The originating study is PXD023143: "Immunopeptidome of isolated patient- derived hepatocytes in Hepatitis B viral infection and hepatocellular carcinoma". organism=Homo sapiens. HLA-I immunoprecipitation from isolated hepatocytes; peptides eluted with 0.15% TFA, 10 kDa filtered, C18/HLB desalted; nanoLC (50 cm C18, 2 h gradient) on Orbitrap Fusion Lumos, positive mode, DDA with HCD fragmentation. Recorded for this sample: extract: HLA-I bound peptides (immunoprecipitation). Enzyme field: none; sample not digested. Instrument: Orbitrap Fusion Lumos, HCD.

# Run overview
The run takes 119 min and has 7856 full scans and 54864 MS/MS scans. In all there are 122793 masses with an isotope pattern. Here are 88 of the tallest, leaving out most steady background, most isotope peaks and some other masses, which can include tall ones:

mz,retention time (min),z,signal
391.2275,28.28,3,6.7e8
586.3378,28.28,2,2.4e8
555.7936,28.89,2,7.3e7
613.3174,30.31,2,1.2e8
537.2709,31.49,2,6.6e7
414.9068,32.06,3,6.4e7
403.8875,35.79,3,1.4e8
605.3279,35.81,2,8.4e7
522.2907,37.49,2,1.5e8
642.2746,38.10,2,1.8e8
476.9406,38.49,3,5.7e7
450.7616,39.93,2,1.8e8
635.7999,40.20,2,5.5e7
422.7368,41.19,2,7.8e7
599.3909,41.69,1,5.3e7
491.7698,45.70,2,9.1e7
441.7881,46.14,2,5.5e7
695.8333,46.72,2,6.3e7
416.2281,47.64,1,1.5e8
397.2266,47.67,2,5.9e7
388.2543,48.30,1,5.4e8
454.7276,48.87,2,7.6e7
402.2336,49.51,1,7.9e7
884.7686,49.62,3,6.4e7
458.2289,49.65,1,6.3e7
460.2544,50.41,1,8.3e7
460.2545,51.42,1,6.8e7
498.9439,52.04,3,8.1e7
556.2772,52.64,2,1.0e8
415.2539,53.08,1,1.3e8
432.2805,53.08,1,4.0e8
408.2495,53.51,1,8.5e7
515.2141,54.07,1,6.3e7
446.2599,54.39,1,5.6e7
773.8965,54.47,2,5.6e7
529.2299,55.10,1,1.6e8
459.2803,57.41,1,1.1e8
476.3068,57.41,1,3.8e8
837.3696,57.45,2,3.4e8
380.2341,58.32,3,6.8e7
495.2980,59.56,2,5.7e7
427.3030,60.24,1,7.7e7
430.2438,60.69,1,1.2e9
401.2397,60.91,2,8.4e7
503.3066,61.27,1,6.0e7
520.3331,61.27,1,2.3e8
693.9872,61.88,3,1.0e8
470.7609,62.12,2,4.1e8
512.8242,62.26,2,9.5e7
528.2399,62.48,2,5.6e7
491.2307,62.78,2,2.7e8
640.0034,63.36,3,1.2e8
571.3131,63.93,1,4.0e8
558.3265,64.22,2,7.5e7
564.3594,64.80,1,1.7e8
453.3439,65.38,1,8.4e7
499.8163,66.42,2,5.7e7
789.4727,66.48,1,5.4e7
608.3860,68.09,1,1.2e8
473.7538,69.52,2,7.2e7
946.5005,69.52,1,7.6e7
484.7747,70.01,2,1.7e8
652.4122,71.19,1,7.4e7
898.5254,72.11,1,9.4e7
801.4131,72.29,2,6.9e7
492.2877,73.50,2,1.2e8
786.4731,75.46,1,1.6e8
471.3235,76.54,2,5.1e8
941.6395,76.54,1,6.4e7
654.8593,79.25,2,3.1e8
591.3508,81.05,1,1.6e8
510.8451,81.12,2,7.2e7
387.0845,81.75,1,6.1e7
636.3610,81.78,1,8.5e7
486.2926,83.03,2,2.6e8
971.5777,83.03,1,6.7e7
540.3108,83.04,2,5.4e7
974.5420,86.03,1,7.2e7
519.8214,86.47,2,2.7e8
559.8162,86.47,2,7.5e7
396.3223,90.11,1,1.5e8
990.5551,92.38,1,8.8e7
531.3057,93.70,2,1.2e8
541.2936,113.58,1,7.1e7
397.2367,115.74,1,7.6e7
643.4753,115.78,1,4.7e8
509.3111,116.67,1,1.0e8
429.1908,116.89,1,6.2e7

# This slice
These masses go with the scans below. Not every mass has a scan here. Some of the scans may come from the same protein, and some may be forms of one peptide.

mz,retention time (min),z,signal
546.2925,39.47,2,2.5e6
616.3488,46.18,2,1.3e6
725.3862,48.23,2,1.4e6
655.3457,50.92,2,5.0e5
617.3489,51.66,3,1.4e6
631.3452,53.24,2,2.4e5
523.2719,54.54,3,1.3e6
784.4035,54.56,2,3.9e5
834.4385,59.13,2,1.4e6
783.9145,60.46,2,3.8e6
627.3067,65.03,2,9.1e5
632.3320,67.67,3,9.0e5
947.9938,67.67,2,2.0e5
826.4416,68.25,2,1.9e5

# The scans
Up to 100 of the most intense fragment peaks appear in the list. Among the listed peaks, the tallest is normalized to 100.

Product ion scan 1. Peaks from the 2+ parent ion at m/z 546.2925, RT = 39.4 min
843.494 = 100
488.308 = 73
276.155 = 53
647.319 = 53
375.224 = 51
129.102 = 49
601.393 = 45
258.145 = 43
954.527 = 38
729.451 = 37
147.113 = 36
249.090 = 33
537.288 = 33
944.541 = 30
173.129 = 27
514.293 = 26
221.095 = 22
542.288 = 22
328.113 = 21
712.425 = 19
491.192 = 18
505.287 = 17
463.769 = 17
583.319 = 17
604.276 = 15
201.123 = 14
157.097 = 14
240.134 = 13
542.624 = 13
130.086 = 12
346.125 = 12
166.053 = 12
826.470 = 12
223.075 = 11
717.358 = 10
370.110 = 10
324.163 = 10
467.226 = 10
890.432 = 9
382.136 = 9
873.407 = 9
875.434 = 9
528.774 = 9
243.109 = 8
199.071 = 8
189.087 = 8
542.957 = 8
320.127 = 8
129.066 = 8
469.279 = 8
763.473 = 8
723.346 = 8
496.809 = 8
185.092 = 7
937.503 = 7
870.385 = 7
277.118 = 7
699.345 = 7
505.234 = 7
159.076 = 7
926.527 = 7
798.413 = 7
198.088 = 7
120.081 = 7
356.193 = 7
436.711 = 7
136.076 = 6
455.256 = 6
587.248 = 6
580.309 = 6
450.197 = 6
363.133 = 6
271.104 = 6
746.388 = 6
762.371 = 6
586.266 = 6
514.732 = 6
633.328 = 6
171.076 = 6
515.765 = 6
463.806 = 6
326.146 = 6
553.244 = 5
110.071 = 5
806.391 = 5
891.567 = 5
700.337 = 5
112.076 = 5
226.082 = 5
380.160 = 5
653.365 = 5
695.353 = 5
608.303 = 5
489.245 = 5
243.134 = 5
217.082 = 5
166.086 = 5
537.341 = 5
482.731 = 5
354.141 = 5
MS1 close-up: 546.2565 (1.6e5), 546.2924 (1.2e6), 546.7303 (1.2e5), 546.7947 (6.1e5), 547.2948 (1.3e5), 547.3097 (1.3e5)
Sequence: M[Oxidation]TNQILVEK
Probability: 99%
From: Carbamoyl-phosphate synthase [ammonia], mitochondrial (CPS1, P31327)
Peaks accounted for: 129.102 [y(1)-H2O]; 130.086 [y(1)-NH3]; 147.113 [y(1)]; 185.092 [b(2)-CH4SO]; 221.095 [a(2)]; 243.109 [internal NQ]; 249.090 [b(2)]; 258.145 [y(2)-H2O]; 276.155 [y(2)]; 356.193 [internal NQI]; 363.133 [b(3)]; 375.224 [y(3)]; 463.769 [y(8)-H2O(2+)]; 469.279 [internal NQIL]; 488.308 [y(4)]; 491.192 [b(4)]; 514.293 [p-CH4SO(2+)]; 537.288 [p-H2O(2+)]; 586.266 [b(5)-H2O]; 587.248 [b(5)-NH3]; 601.393 [y(5)]; 604.276 [b(5)]; 653.365 [b(6)-CH4SO]; 699.345 [b(6)-H2O]; 700.337 [b(6)-NH3]; 712.425 [y(6)-NH3]; 717.358 [b(6)]; 729.451 [y(6)]; 798.413 [b(7)-H2O]; 826.470 [y(7)-NH3]; 843.494 [y(7)]; 926.527 [y(8)-H2O]; 944.541 [y(8)]

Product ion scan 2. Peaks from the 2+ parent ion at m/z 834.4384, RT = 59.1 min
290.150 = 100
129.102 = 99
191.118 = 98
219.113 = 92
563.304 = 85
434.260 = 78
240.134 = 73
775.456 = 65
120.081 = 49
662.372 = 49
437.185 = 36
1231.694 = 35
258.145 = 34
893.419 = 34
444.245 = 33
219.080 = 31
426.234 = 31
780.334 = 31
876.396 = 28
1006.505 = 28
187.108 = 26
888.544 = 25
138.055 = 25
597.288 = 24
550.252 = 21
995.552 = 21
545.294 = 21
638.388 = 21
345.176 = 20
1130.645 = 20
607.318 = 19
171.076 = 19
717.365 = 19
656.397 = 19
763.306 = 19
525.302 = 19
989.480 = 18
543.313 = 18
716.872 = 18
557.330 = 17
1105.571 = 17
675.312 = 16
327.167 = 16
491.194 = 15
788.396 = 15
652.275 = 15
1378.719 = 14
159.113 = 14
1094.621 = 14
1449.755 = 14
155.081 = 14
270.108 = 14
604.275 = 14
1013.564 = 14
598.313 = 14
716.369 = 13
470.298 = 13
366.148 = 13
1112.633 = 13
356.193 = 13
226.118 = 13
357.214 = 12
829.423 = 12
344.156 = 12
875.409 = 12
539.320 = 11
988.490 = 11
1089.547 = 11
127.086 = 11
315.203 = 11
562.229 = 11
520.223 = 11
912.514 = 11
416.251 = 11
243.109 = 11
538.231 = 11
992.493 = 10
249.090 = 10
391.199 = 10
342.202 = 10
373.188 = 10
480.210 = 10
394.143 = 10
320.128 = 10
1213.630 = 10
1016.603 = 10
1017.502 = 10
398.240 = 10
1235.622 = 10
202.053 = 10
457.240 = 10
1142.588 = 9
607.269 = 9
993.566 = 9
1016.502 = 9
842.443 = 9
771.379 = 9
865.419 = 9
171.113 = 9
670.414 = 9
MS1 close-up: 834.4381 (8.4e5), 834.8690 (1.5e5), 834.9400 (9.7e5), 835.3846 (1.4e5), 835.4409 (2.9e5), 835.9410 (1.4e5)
Sequence: AFAM[Oxidation]TNQILVEKSVT
Probability: 99%
From: Carbamoyl-phosphate synthase [ammonia], mitochondrial (CPS1, P31327)
Peaks accounted for: 120.081 [F immonium]; 159.113 [internal SV-CO]; 187.108 [internal SV]; 191.118 [a(2)]; 219.080 [internal AM[Oxidation]]; 219.113 [b(2)]; 240.134 [internal EK-H2O]; 243.109 [internal NQ]; 249.090 [internal M[Oxidation]T]; 258.145 [internal EK]; 290.150 [b(3)]; 315.203 [internal KSV]; 320.128 [internal AM[Oxidation]T]; 327.167 [internal EKS-H2O]; 342.202 [internal LVE]; 344.156 [internal TNQ]; 345.176 [internal EKS]; 356.193 [internal NQI]; 357.214 [internal VEK]; 366.148 [internal FAM[Oxidation]]; 373.188 [b(4)-CH4SO]; 416.251 [y(4)-H2O]; 434.260 [y(4)]; 437.185 [b(4)]; 444.245 [internal VEKS]; 457.240 [internal TNQI]; 470.298 [internal LVEK]; 491.194 [internal M[Oxidation]TNQ]; 520.223 [b(5)-H2O]; 538.231 [b(5)]; 545.294 [y(5)-H2O]; 563.304 [y(5)]; 652.275 [b(6)]; 662.372 [y(6)]; 716.369 [b(13)-H2O(2+)]; 716.872 [b(13)-H2O(2+) 13C]; 763.306 [b(7)-NH3]; 775.456 [y(7)]; 780.334 [b(7)]; 829.423 [b(8)-CH4SO]; 865.419 [a(8)]; 875.409 [b(8)-H2O]; 876.396 [b(8)-NH3]; 888.544 [y(8)]; 893.419 [b(8)]; 988.490 [b(9)-H2O]; 989.480 [b(9)-NH3]; 1006.505 [b(9)]; 1016.603 [y(9)]; 1105.571 [b(10)]; 1112.633 [y(10)-H2O]; 1130.645 [y(10)]; 1231.694 [y(11)]; 1378.719 [y(12)]

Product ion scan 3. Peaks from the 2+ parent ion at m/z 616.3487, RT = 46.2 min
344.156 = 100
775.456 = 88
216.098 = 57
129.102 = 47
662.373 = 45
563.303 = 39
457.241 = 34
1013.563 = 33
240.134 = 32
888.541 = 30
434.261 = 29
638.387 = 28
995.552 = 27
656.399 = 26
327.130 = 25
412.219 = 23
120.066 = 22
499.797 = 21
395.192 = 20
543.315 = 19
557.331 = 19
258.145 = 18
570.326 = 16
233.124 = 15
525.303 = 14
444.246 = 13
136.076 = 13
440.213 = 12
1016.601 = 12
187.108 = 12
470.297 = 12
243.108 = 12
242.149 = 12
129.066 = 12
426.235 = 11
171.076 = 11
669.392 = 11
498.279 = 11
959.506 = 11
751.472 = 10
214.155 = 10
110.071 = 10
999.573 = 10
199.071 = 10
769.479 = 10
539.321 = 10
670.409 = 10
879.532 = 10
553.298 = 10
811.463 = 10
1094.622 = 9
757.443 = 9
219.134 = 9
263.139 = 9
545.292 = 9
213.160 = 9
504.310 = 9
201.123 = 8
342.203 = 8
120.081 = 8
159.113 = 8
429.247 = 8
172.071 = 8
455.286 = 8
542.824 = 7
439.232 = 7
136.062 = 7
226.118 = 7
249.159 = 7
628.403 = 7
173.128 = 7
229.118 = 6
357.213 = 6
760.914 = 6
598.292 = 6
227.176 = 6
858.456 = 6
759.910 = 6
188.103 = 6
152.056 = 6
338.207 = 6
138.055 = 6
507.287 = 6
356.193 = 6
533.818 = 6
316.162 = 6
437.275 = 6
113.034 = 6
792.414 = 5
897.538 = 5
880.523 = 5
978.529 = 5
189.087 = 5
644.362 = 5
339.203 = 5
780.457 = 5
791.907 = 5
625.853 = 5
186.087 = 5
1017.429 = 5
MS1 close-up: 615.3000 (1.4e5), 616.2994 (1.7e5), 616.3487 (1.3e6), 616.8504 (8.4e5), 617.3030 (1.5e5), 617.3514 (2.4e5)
Compared with scan 2, the neutral mass is about 436.18 Da lighter. Shared peaks include that scan's y(4), y(5), y(6), y(7), y(8) and y(9). Shifted by that mass: that scan's b(6) to 216.098 (b(2) here), b(7) to 344.156 (b(3) here), b(8) to 457.241 (b(4) here), b(9) to 570.326 (b(5) here), b(10) to 669.392 (b(6) here).
Sequence: TNQILVEKSVT
Probability: 99%
From: Carbamoyl-phosphate synthase [ammonia], mitochondrial (CPS1, P31327)
Peaks accounted for: 120.066 [y(1)]; 159.113 [internal SV-CO]; 187.108 [internal SV]; 188.103 [a(2)]; 199.071 [b(2)-NH3]; 201.123 [y(2)-H2O]; 213.160 [internal LV]; 214.155 [internal QI-CO]; 216.098 [b(2)]; 219.134 [y(2)]; 227.176 [internal IL]; 229.118 [internal VE]; 240.134 [internal EK-H2O]; 242.149 [internal QI]; 243.108 [internal NQ]; 258.145 [internal EK]; 316.162 [a(3)]; 327.130 [b(3)-NH3]; 339.203 [internal VEK-H2O]; 342.203 [internal LVE]; 344.156 [b(3)]; 356.193 [internal NQI]; 357.213 [internal VEK]; 429.247 [a(4)]; 434.261 [y(4)]; 439.232 [b(4)-H2O]; 440.213 [b(4)-NH3]; 444.246 [internal VEKS]; 455.286 [internal ILVE]; 457.241 [b(4)]; 470.297 [internal LVEK]; 498.279 [b(9)-H2O(2+)]; 499.797 [y(9)-H2O(2+)]; 507.287 [b(9)(2+)]; 545.292 [y(5)-H2O]; 553.298 [b(5)-NH3]; 563.303 [y(5)]; 570.326 [b(5)]; 644.362 [y(6)-H2O]; 662.373 [y(6)]; 669.392 [b(6)]; 757.443 [y(7)-H2O]; 775.456 [y(7)]; 888.541 [y(8)]; 995.552 [b(9)-H2O]; 999.573 [y(9)-NH3]; 1013.563 [b(9)]; 1016.601 [y(9)]; 1094.622 [b(10)-H2O]

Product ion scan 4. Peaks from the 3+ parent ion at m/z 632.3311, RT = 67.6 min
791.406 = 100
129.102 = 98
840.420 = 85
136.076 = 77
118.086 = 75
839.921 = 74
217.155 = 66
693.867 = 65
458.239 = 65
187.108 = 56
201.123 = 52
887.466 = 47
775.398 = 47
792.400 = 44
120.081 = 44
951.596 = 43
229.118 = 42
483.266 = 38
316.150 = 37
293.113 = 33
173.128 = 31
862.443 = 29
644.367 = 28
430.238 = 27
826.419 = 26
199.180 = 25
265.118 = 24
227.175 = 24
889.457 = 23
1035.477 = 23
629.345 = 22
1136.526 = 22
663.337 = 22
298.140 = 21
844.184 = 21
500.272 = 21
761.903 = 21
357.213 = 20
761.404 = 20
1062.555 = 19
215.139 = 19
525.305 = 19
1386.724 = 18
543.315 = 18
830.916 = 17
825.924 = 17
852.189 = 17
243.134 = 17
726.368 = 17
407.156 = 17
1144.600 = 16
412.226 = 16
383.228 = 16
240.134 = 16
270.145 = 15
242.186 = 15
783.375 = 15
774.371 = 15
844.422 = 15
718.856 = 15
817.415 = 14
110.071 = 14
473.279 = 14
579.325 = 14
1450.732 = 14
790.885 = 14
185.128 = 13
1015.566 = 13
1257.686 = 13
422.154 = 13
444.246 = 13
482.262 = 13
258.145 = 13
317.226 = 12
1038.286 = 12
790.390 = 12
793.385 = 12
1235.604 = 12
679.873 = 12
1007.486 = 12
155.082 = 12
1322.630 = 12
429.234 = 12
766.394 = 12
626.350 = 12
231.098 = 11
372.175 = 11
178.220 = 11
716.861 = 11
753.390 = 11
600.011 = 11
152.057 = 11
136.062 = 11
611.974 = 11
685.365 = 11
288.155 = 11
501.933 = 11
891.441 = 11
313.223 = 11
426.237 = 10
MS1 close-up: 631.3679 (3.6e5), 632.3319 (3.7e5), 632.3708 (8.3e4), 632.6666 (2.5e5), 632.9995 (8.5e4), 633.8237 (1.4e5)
Sequence: VEKSVTGWKEIEYEVV
Probability: 99%
From: Carbamoyl-phosphate synthase [ammonia], mitochondrial (CPS1, P31327)
Peaks accounted for: 118.086 [y(1)]; 136.076 [Y immonium]; 201.123 [a(2)]; 217.155 [y(2)]; 229.118 [b(2)]; 240.134 [internal VTG-H2O]; 258.145 [internal VTG]; 270.145 [internal SVT-H2O]; 288.155 [internal SVT]; 357.213 [b(3)]; 372.175 [internal EIE]; 422.154 [internal EYE]; 426.237 [b(4)-H2O]; 444.246 [b(4)]; 500.272 [internal KEIE]; 525.305 [b(5)-H2O]; 543.315 [b(5)]; 626.350 [b(6)-H2O]; 629.345 [b(11)(2+)]; 644.367 [b(6)]; 693.867 [b(12)(2+)]; 726.368 [y(12)(2+)]; 766.394 [b(13)-H2O(2+)]; 775.398 [b(13)(2+)]; 830.916 [b(14)-H2O(2+)]; 839.921 [b(14)(2+)]; 840.420 [b(14)(2+) 13C]; 887.466 [b(8)]; 889.457 [b(15)(2+)]; 1015.566 [b(9)]; 1144.600 [b(10)]; 1257.686 [b(11)]; 1386.724 [b(12)]

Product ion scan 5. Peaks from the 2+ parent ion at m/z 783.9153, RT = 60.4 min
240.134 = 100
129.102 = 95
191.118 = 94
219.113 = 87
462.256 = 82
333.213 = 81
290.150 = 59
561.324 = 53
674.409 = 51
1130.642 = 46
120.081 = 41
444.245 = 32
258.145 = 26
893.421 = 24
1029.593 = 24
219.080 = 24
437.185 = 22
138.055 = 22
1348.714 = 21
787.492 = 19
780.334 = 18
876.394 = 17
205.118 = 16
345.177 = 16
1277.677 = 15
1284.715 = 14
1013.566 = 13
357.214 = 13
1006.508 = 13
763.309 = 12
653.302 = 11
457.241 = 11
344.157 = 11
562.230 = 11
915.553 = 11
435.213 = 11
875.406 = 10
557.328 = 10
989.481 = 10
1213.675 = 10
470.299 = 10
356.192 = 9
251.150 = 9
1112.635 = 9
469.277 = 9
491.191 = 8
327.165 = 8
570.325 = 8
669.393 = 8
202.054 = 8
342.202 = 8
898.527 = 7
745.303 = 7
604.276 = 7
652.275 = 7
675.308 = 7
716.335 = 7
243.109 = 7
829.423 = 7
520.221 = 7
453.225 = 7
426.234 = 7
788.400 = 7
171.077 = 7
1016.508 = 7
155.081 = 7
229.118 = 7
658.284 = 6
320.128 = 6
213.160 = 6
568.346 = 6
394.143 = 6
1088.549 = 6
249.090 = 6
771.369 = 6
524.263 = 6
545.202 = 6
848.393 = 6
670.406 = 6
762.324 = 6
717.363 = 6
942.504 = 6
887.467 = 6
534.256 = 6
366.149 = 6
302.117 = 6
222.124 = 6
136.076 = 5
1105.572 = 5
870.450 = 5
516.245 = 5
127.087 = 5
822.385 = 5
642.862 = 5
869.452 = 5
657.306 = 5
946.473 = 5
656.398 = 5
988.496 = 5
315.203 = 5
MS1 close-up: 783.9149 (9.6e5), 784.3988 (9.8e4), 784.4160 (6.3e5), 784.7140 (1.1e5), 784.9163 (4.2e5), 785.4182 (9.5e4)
Against scan 2, this peptide measures about 101.05 Da lighter. The peaks in common include that scan's b(2), b(3), b(4), b(6), b(7), b(8), b(9) and b(10). Shifted by that mass: scan 2's y(4) to 333.213 (y(3) here), y(5) to 462.256 (y(4) here), y(6) to 561.324 (y(5) here), y(7) to 674.409 (y(6) here), y(8) to 787.492 (y(7) here).
Sequence: AFAM[Oxidation]TNQILVEKSV
Probability: 99%
From: Carbamoyl-phosphate synthase [ammonia], mitochondrial (CPS1, P31327)
Peaks accounted for: 120.081 [F immonium]; 191.118 [a(2)]; 205.118 [y(2)]; 213.160 [internal LV]; 219.080 [internal AM[Oxidation]]; 219.113 [b(2)]; 229.118 [internal VE]; 240.134 [internal EK-H2O]; 243.109 [internal NQ]; 249.090 [internal M[Oxidation]T]; 258.145 [internal EK]; 290.150 [b(3)]; 302.117 [internal AM[Oxidation]T-H2O]; 315.203 [y(3)-H2O]; 320.128 [internal AM[Oxidation]T]; 327.165 [internal EKS-H2O]; 333.213 [y(3)]; 342.202 [internal LVE]; 344.157 [internal TNQ]; 345.177 [internal EKS]; 356.192 [internal NQI]; 357.214 [internal VEK]; 366.149 [internal FAM[Oxidation]]; 437.185 [b(4)]; 444.245 [y(4)-H2O]; 457.241 [internal TNQI]; 462.256 [y(4)]; 469.277 [internal NQIL]; 470.299 [internal LVEK]; 491.191 [internal M[Oxidation]TNQ]; 520.221 [b(5)-H2O]; 561.324 [y(5)]; 652.275 [b(6)]; 656.398 [y(6)-H2O]; 674.409 [y(6)]; 716.335 [b(7)-CH4SO]; 762.324 [b(7)-H2O]; 763.309 [b(7)-NH3]; 780.334 [b(7)]; 787.492 [y(7)]; 829.423 [b(8)-CH4SO]; 875.406 [b(8)-H2O]; 876.394 [b(8)-NH3]; 893.421 [b(8)]; 898.527 [y(8)-NH3]; 915.553 [y(8)]; 942.504 [b(9)-CH4SO]; 988.496 [b(9)-H2O]; 989.481 [b(9)-NH3]; 1006.508 [b(9)]; 1029.593 [y(9)]; 1088.549 [b(10)-NH3]; 1105.572 [b(10)]; 1112.635 [y(10)-H2O]; 1130.642 [y(10)]; 1213.675 [y(11)-CH4SO]; 1277.677 [y(11)]; 1284.715 [y(12)-CH4SO]; 1348.714 [y(12)]

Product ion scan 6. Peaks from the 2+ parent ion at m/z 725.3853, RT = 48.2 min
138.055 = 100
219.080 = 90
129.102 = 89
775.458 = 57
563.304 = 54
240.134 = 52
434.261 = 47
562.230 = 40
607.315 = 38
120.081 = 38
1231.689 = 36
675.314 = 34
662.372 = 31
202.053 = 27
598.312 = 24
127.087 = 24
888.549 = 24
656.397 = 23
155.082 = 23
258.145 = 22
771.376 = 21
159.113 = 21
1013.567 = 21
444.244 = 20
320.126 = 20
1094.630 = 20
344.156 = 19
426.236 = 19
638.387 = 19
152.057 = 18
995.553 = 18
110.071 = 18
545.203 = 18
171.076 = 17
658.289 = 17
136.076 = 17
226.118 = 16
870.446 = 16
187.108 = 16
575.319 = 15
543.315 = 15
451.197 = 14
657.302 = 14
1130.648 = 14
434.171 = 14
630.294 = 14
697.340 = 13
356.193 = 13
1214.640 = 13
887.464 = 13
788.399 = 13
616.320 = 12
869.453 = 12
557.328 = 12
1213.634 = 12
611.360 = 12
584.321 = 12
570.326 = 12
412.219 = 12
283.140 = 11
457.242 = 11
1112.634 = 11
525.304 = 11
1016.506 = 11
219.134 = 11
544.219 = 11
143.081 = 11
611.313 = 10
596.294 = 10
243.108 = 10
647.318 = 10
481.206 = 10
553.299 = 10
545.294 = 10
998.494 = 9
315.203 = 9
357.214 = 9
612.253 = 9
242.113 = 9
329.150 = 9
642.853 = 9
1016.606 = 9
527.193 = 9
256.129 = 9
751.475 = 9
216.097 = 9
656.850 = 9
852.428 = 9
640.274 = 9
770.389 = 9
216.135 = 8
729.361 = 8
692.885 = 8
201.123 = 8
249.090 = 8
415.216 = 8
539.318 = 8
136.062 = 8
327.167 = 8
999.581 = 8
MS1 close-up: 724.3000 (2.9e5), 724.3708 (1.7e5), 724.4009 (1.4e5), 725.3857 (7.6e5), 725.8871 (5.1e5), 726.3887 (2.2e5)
Compared with scan 2, the neutral mass is about 218.11 Da lighter. Shared peaks include scan 2's y(4), y(5), y(6), y(7), y(8), y(9), y(10) and y(11). Moved by the same mass: scan 2's b(4) to 219.080 (b(2) here), b(5) to 320.126 (b(3) here), b(6) to 434.171 (b(4) here), b(7) to 562.230 (b(5) here), b(8) to 675.314 (b(6) here).
Sequence: AM[Oxidation]TNQILVEKSVT
Probability: 99%
From: Carbamoyl-phosphate synthase [ammonia], mitochondrial (CPS1, P31327)
Peaks accounted for: 155.082 [b(2)-CH4SO]; 159.113 [internal SV-CO]; 187.108 [internal SV]; 201.123 [y(2)-H2O]; 216.097 [internal TN]; 216.135 [internal KS]; 219.080 [b(2)]; 219.134 [y(2)]; 240.134 [internal EK-H2O]; 243.108 [internal NQ]; 249.090 [internal M[Oxidation]T]; 256.129 [b(3)-CH4SO]; 258.145 [internal EK]; 315.203 [internal KSV]; 320.126 [b(3)]; 344.156 [internal TNQ]; 356.193 [internal NQI]; 357.214 [internal VEK]; 434.171 [b(4)]; 434.261 [y(4)]; 444.244 [internal VEKS]; 457.242 [internal TNQI]; 544.219 [b(5)-H2O]; 545.203 [b(5)-NH3]; 545.294 [y(5)-H2O]; 562.230 [b(5)]; 563.304 [y(5)]; 607.315 [b(11)-H2O(2+)]; 611.313 [b(6)-CH4SO]; 616.320 [b(11)(2+)]; 647.318 [a(6)]; 656.850 [b(12)-H2O(2+)]; 657.302 [b(6)-H2O]; 658.289 [b(6)-NH3]; 662.372 [y(6)]; 675.314 [b(6)]; 770.389 [b(7)-H2O]; 771.376 [b(7)-NH3]; 775.458 [y(7)]; 788.399 [b(7)]; 869.453 [b(8)-H2O]; 870.446 [b(8)-NH3]; 887.464 [b(8)]; 888.549 [y(8)]; 998.494 [b(9)-H2O]; 999.581 [y(9)-NH3]; 1016.506 [b(9)]; 1016.606 [y(9)]; 1112.634 [y(10)-H2O]; 1130.648 [y(10)]; 1213.634 [b(11)-H2O]; 1214.640 [b(11)-H2O 13C]; 1231.689 [y(11)]

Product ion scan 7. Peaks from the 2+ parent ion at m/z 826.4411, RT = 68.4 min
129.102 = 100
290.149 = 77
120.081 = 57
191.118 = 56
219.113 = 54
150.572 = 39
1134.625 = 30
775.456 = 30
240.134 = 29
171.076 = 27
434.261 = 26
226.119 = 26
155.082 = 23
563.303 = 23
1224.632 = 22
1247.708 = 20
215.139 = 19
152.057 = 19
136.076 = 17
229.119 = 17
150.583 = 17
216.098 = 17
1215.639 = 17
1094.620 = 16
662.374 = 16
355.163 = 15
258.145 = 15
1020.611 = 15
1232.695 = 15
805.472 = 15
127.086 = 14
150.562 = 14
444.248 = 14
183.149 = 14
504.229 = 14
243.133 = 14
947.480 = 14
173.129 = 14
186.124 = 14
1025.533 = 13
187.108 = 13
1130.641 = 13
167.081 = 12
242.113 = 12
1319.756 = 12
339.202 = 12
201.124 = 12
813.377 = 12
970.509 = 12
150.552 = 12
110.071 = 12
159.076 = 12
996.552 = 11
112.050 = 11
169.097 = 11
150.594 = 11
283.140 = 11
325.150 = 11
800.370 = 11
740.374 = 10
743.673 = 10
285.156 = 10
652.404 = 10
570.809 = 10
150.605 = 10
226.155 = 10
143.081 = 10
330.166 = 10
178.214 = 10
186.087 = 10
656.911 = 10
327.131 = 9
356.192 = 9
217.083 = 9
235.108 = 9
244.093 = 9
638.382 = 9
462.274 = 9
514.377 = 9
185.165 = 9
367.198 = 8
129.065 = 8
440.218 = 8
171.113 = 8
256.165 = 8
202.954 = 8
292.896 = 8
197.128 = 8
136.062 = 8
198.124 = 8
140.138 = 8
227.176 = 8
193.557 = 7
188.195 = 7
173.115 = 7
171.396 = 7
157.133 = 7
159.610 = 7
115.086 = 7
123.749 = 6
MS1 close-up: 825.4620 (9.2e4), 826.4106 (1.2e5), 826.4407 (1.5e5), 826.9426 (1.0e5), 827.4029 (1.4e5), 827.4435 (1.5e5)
Against scan 2, this peptide measures about 15.99 Da lighter. Shared peaks include that scan's b(2), b(3), y(4), y(5), y(6), y(7) and y(10).
Sequence: AFAMTNQILVEKSVT
Probability: 99%
From: Carbamoyl-phosphate synthase [ammonia], mitochondrial (CPS1, P31327)
Peaks accounted for: 120.081 [F immonium]; 191.118 [a(2)]; 201.124 [y(2)-H2O]; 219.113 [b(2)]; 290.149 [b(3)]; 356.192 [internal NQI]; 434.261 [y(4)]; 444.248 [internal VEKS]; 504.229 [b(5)-H2O]; 563.303 [y(5)]; 662.374 [y(6)]; 775.456 [y(7)]; 1130.641 [y(10)]

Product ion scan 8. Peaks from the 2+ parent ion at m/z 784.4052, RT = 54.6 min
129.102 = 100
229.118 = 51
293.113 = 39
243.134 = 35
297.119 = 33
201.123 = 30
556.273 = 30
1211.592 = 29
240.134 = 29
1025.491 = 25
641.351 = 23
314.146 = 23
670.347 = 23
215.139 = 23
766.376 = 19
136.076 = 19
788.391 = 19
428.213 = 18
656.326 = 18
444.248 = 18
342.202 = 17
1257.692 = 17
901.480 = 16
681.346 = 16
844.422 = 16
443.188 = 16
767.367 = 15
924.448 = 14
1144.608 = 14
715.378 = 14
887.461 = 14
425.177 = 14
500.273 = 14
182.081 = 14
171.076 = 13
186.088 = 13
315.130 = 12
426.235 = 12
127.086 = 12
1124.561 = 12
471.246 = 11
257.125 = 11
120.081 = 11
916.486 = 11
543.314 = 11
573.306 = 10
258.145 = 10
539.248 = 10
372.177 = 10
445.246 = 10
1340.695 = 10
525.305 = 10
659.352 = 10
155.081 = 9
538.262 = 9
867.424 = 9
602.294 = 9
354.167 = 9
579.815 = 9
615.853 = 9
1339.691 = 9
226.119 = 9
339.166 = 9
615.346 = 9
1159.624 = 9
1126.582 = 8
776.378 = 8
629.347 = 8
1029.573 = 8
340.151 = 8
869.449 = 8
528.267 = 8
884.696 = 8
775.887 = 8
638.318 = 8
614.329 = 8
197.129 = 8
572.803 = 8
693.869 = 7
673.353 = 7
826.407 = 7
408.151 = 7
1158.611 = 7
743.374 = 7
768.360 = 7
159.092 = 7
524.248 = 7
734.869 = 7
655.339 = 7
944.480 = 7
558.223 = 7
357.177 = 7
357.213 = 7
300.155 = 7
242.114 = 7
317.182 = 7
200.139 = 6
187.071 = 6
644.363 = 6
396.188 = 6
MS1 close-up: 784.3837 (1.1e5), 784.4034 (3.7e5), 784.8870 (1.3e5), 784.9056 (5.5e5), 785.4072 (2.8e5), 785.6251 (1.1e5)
Compared with scan 4, this peptide measures about 327.18 Da lighter. The peaks in common include scan 4's b(4), b(5), b(6), b(8), b(10), b(11), b(11)(2+) and b(12)(2+).
Sequence: VEKSVTGWKEIEY
Probability: 99%
From: Carbamoyl-phosphate synthase [ammonia], mitochondrial (CPS1, P31327)
Peaks accounted for: 136.076 [Y immonium]; 159.092 [W immonium]; 182.081 [y(1)]; 201.123 [a(2)]; 229.118 [b(2)]; 240.134 [internal VTG-H2O]; 258.145 [internal VTG]; 293.113 [y(2)-H2O]; 354.167 [internal EIE-H2O]; 357.213 [b(3)]; 372.177 [internal EIE]; 426.235 [b(4)-H2O]; 444.248 [b(4)]; 500.273 [internal KEIE]; 525.305 [b(5)-H2O]; 543.314 [b(5)]; 572.803 [b(10)(2+)]; 573.306 [b(10)(2+) 13C]; 629.347 [b(11)(2+)]; 644.363 [b(6)]; 670.347 [y(11)(2+)]; 681.346 [y(5)]; 693.869 [b(12)(2+)]; 734.869 [y(12)(2+)]; 775.887 [p-NH3(2+)]; 867.424 [y(6)]; 869.449 [b(8)-H2O]; 887.461 [b(8)]; 924.448 [y(7)]; 1025.491 [y(8)]; 1124.561 [y(9)]; 1126.582 [b(10)-H2O]; 1144.608 [b(10)]; 1211.592 [y(10)]; 1257.692 [b(11)]; 1339.691 [y(11)]; 1340.695 [y(11) 13C]

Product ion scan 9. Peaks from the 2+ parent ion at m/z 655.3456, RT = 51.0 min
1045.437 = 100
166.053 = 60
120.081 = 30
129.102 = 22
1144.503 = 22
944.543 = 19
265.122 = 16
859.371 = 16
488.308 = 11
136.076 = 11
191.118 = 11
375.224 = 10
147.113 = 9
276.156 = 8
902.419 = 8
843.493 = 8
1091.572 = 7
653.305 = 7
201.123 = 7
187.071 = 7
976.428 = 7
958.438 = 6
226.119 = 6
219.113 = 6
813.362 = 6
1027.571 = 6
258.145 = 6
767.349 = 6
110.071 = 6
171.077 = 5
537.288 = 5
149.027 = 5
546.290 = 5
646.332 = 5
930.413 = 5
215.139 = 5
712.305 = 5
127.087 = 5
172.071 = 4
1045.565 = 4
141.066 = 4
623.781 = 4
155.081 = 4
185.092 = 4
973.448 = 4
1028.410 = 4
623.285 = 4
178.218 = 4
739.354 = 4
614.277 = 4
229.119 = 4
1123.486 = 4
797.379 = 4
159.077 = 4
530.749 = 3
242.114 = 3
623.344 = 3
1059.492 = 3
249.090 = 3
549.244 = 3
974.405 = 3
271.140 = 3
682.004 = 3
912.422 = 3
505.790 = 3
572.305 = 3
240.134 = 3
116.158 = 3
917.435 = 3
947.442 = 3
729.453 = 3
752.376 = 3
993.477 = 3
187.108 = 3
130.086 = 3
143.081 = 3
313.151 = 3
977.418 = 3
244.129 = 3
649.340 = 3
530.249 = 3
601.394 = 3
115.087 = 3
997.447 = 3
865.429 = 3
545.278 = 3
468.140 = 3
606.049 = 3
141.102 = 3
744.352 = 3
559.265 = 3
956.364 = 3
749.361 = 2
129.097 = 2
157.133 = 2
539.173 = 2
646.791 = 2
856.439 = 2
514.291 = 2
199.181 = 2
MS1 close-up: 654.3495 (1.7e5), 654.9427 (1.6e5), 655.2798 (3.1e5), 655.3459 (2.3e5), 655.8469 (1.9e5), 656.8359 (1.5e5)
Against scan 1, this peptide measures about 218.11 Da heavier. Recurring here: that scan's y(1), y(2), y(3), y(4), y(5), y(6), y(7) and y(8).
Sequence: FAM[Oxidation]TNQILVEK
Probability: 99%
From: Carbamoyl-phosphate synthase [ammonia], mitochondrial (CPS1, P31327)
Peaks accounted for: 120.081 [F immonium]; 129.102 [y(1)-H2O]; 130.086 [y(1)-NH3]; 147.113 [y(1)]; 191.118 [a(2)]; 219.113 [b(2)]; 258.145 [y(2)-H2O]; 276.156 [y(2)]; 375.224 [y(3)]; 488.308 [y(4)]; 514.291 [y(9)-CH4SO(2+)]; 537.288 [y(9)-H2O(2+)]; 546.290 [y(9)(2+)]; 601.394 [y(5)]; 623.344 [p-CH4SO(2+)]; 729.453 [y(6)]; 843.493 [y(7)]; 944.543 [y(8)]; 1091.572 [y(9)]

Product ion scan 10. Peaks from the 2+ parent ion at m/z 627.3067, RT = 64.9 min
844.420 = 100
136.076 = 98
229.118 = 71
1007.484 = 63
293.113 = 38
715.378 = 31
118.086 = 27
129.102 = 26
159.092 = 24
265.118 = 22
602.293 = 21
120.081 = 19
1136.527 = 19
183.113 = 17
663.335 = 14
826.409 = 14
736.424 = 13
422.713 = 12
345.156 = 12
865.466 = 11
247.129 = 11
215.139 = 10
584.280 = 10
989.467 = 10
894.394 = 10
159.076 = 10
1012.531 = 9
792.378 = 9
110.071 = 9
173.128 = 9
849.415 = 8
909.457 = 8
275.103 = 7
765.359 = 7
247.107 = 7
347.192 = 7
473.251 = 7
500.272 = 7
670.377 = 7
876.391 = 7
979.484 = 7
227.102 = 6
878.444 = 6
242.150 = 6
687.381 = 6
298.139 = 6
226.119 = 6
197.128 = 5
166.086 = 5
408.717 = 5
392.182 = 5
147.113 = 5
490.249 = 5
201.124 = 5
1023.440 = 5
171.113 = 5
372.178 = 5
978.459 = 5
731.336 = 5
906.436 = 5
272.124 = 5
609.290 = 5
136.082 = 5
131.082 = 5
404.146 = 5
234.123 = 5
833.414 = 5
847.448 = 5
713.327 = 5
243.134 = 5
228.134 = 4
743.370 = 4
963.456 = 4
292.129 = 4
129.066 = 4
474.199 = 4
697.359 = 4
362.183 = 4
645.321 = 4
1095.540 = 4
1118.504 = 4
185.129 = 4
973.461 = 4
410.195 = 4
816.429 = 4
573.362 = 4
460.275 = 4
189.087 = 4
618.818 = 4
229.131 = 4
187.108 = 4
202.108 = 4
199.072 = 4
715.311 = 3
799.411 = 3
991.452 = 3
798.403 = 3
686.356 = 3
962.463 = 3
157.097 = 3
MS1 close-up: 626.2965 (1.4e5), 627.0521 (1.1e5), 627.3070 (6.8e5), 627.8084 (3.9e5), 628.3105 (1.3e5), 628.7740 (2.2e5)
Sequence: TGWKEIEYEV
Probability: 99%
From: Carbamoyl-phosphate synthase [ammonia], mitochondrial (CPS1, P31327)
Peaks accounted for: 118.086 [y(1)]; 131.082 [a(2)]; 136.076 [Y immonium]; 159.076 [b(2)]; 159.092 [W immonium]; 215.139 [internal EI-CO]; 229.118 [y(2)-H2O]; 243.134 [internal EI]; 247.129 [y(2)]; 265.118 [internal EY-CO]; 275.103 [internal EY-H2O]; 293.113 [internal EY]; 345.156 [b(3)]; 372.178 [internal EIE]; 392.182 [y(3)-H2O]; 410.195 [y(3)]; 422.713 [b(7)(2+)]; 473.251 [b(4)]; 500.272 [internal KEIE]; 584.280 [b(5)-H2O]; 602.293 [b(5)]; 687.381 [a(6)]; 715.378 [b(6)]; 816.429 [a(7)]; 826.409 [b(7)-H2O]; 844.420 [b(7)]; 909.457 [y(7)]; 979.484 [a(8)]; 989.467 [b(8)-H2O]; 1007.484 [b(8)]; 1095.540 [y(8)]; 1136.527 [b(9)]

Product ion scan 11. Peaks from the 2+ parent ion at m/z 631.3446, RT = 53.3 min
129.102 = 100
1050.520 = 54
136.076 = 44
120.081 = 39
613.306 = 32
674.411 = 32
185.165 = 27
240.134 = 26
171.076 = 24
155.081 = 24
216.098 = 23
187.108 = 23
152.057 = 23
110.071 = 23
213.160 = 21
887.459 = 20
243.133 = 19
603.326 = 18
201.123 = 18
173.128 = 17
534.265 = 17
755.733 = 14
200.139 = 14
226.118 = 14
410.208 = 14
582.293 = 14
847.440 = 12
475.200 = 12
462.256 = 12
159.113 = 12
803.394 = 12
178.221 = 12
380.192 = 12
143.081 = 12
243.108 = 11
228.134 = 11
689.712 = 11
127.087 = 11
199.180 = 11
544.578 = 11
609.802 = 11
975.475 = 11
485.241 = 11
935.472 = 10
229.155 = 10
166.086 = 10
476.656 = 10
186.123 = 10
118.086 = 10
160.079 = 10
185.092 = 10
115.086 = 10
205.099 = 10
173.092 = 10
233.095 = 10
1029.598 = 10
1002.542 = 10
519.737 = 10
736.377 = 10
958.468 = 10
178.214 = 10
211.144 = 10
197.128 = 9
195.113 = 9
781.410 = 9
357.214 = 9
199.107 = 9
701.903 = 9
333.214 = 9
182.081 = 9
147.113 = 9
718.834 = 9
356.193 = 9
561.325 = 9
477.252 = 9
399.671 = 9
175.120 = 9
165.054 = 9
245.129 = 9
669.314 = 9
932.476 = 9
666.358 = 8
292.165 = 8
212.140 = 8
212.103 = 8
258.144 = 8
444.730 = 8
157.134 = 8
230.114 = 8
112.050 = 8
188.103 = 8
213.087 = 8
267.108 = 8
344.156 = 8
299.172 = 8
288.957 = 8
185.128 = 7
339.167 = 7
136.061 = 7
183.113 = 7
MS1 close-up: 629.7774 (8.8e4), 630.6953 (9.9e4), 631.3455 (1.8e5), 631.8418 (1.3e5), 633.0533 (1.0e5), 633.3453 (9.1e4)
Compared with scan 5, the neutral mass is about 305.14 Da lighter. Shared peaks include that scan's y(3), y(4), y(5), y(6) and y(9). Shifted by that mass: scan 5's b(7) to 475.200 (b(4) here).
Sequence: MTNQILVEKSV
Probability: 90%
From: Carbamoyl-phosphate synthase [ammonia], mitochondrial (CPS1, P31327)
Peaks accounted for: 118.086 [y(1)]; 187.108 [y(2)-H2O]; 205.099 [a(2)]; 233.095 [b(2)]; 333.214 [y(3)]; 462.256 [y(4)]; 475.200 [b(4)]; 561.325 [y(5)]; 674.411 [y(6)]; 1029.598 [y(9)]

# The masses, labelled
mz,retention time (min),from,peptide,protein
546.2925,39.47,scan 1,M[Oxidation]TNQILVEK,CPS1
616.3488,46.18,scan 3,TNQILVEKSVT,CPS1
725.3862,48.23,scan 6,AM[Oxidation]TNQILVEKSVT,CPS1
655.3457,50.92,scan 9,FAM[Oxidation]TNQILVEK,CPS1
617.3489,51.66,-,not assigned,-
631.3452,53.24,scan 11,MTNQILVEKSV,CPS1
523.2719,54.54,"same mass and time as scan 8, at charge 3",VEKSVTGWKEIEY,CPS1
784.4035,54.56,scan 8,VEKSVTGWKEIEY,CPS1
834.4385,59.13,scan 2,AFAM[Oxidation]TNQILVEKSVT,CPS1
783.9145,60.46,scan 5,AFAM[Oxidation]TNQILVEKSV,CPS1
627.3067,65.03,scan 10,TGWKEIEYEV,CPS1
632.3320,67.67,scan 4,VEKSVTGWKEIEYEVV,CPS1
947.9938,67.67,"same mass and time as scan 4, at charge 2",VEKSVTGWKEIEYEVV,CPS1
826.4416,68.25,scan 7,AFAMTNQILVEKSVT,CPS1

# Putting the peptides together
- Scans 1, 2, 3, 4, 5, 6, 7, 8, 9, 10 and 11: 10 peptides of Carbamoyl-phosphate synthase [ammonia], mitochondrial (CPS1, P31327). These scans cover residues 613-637 of its 1500 residues.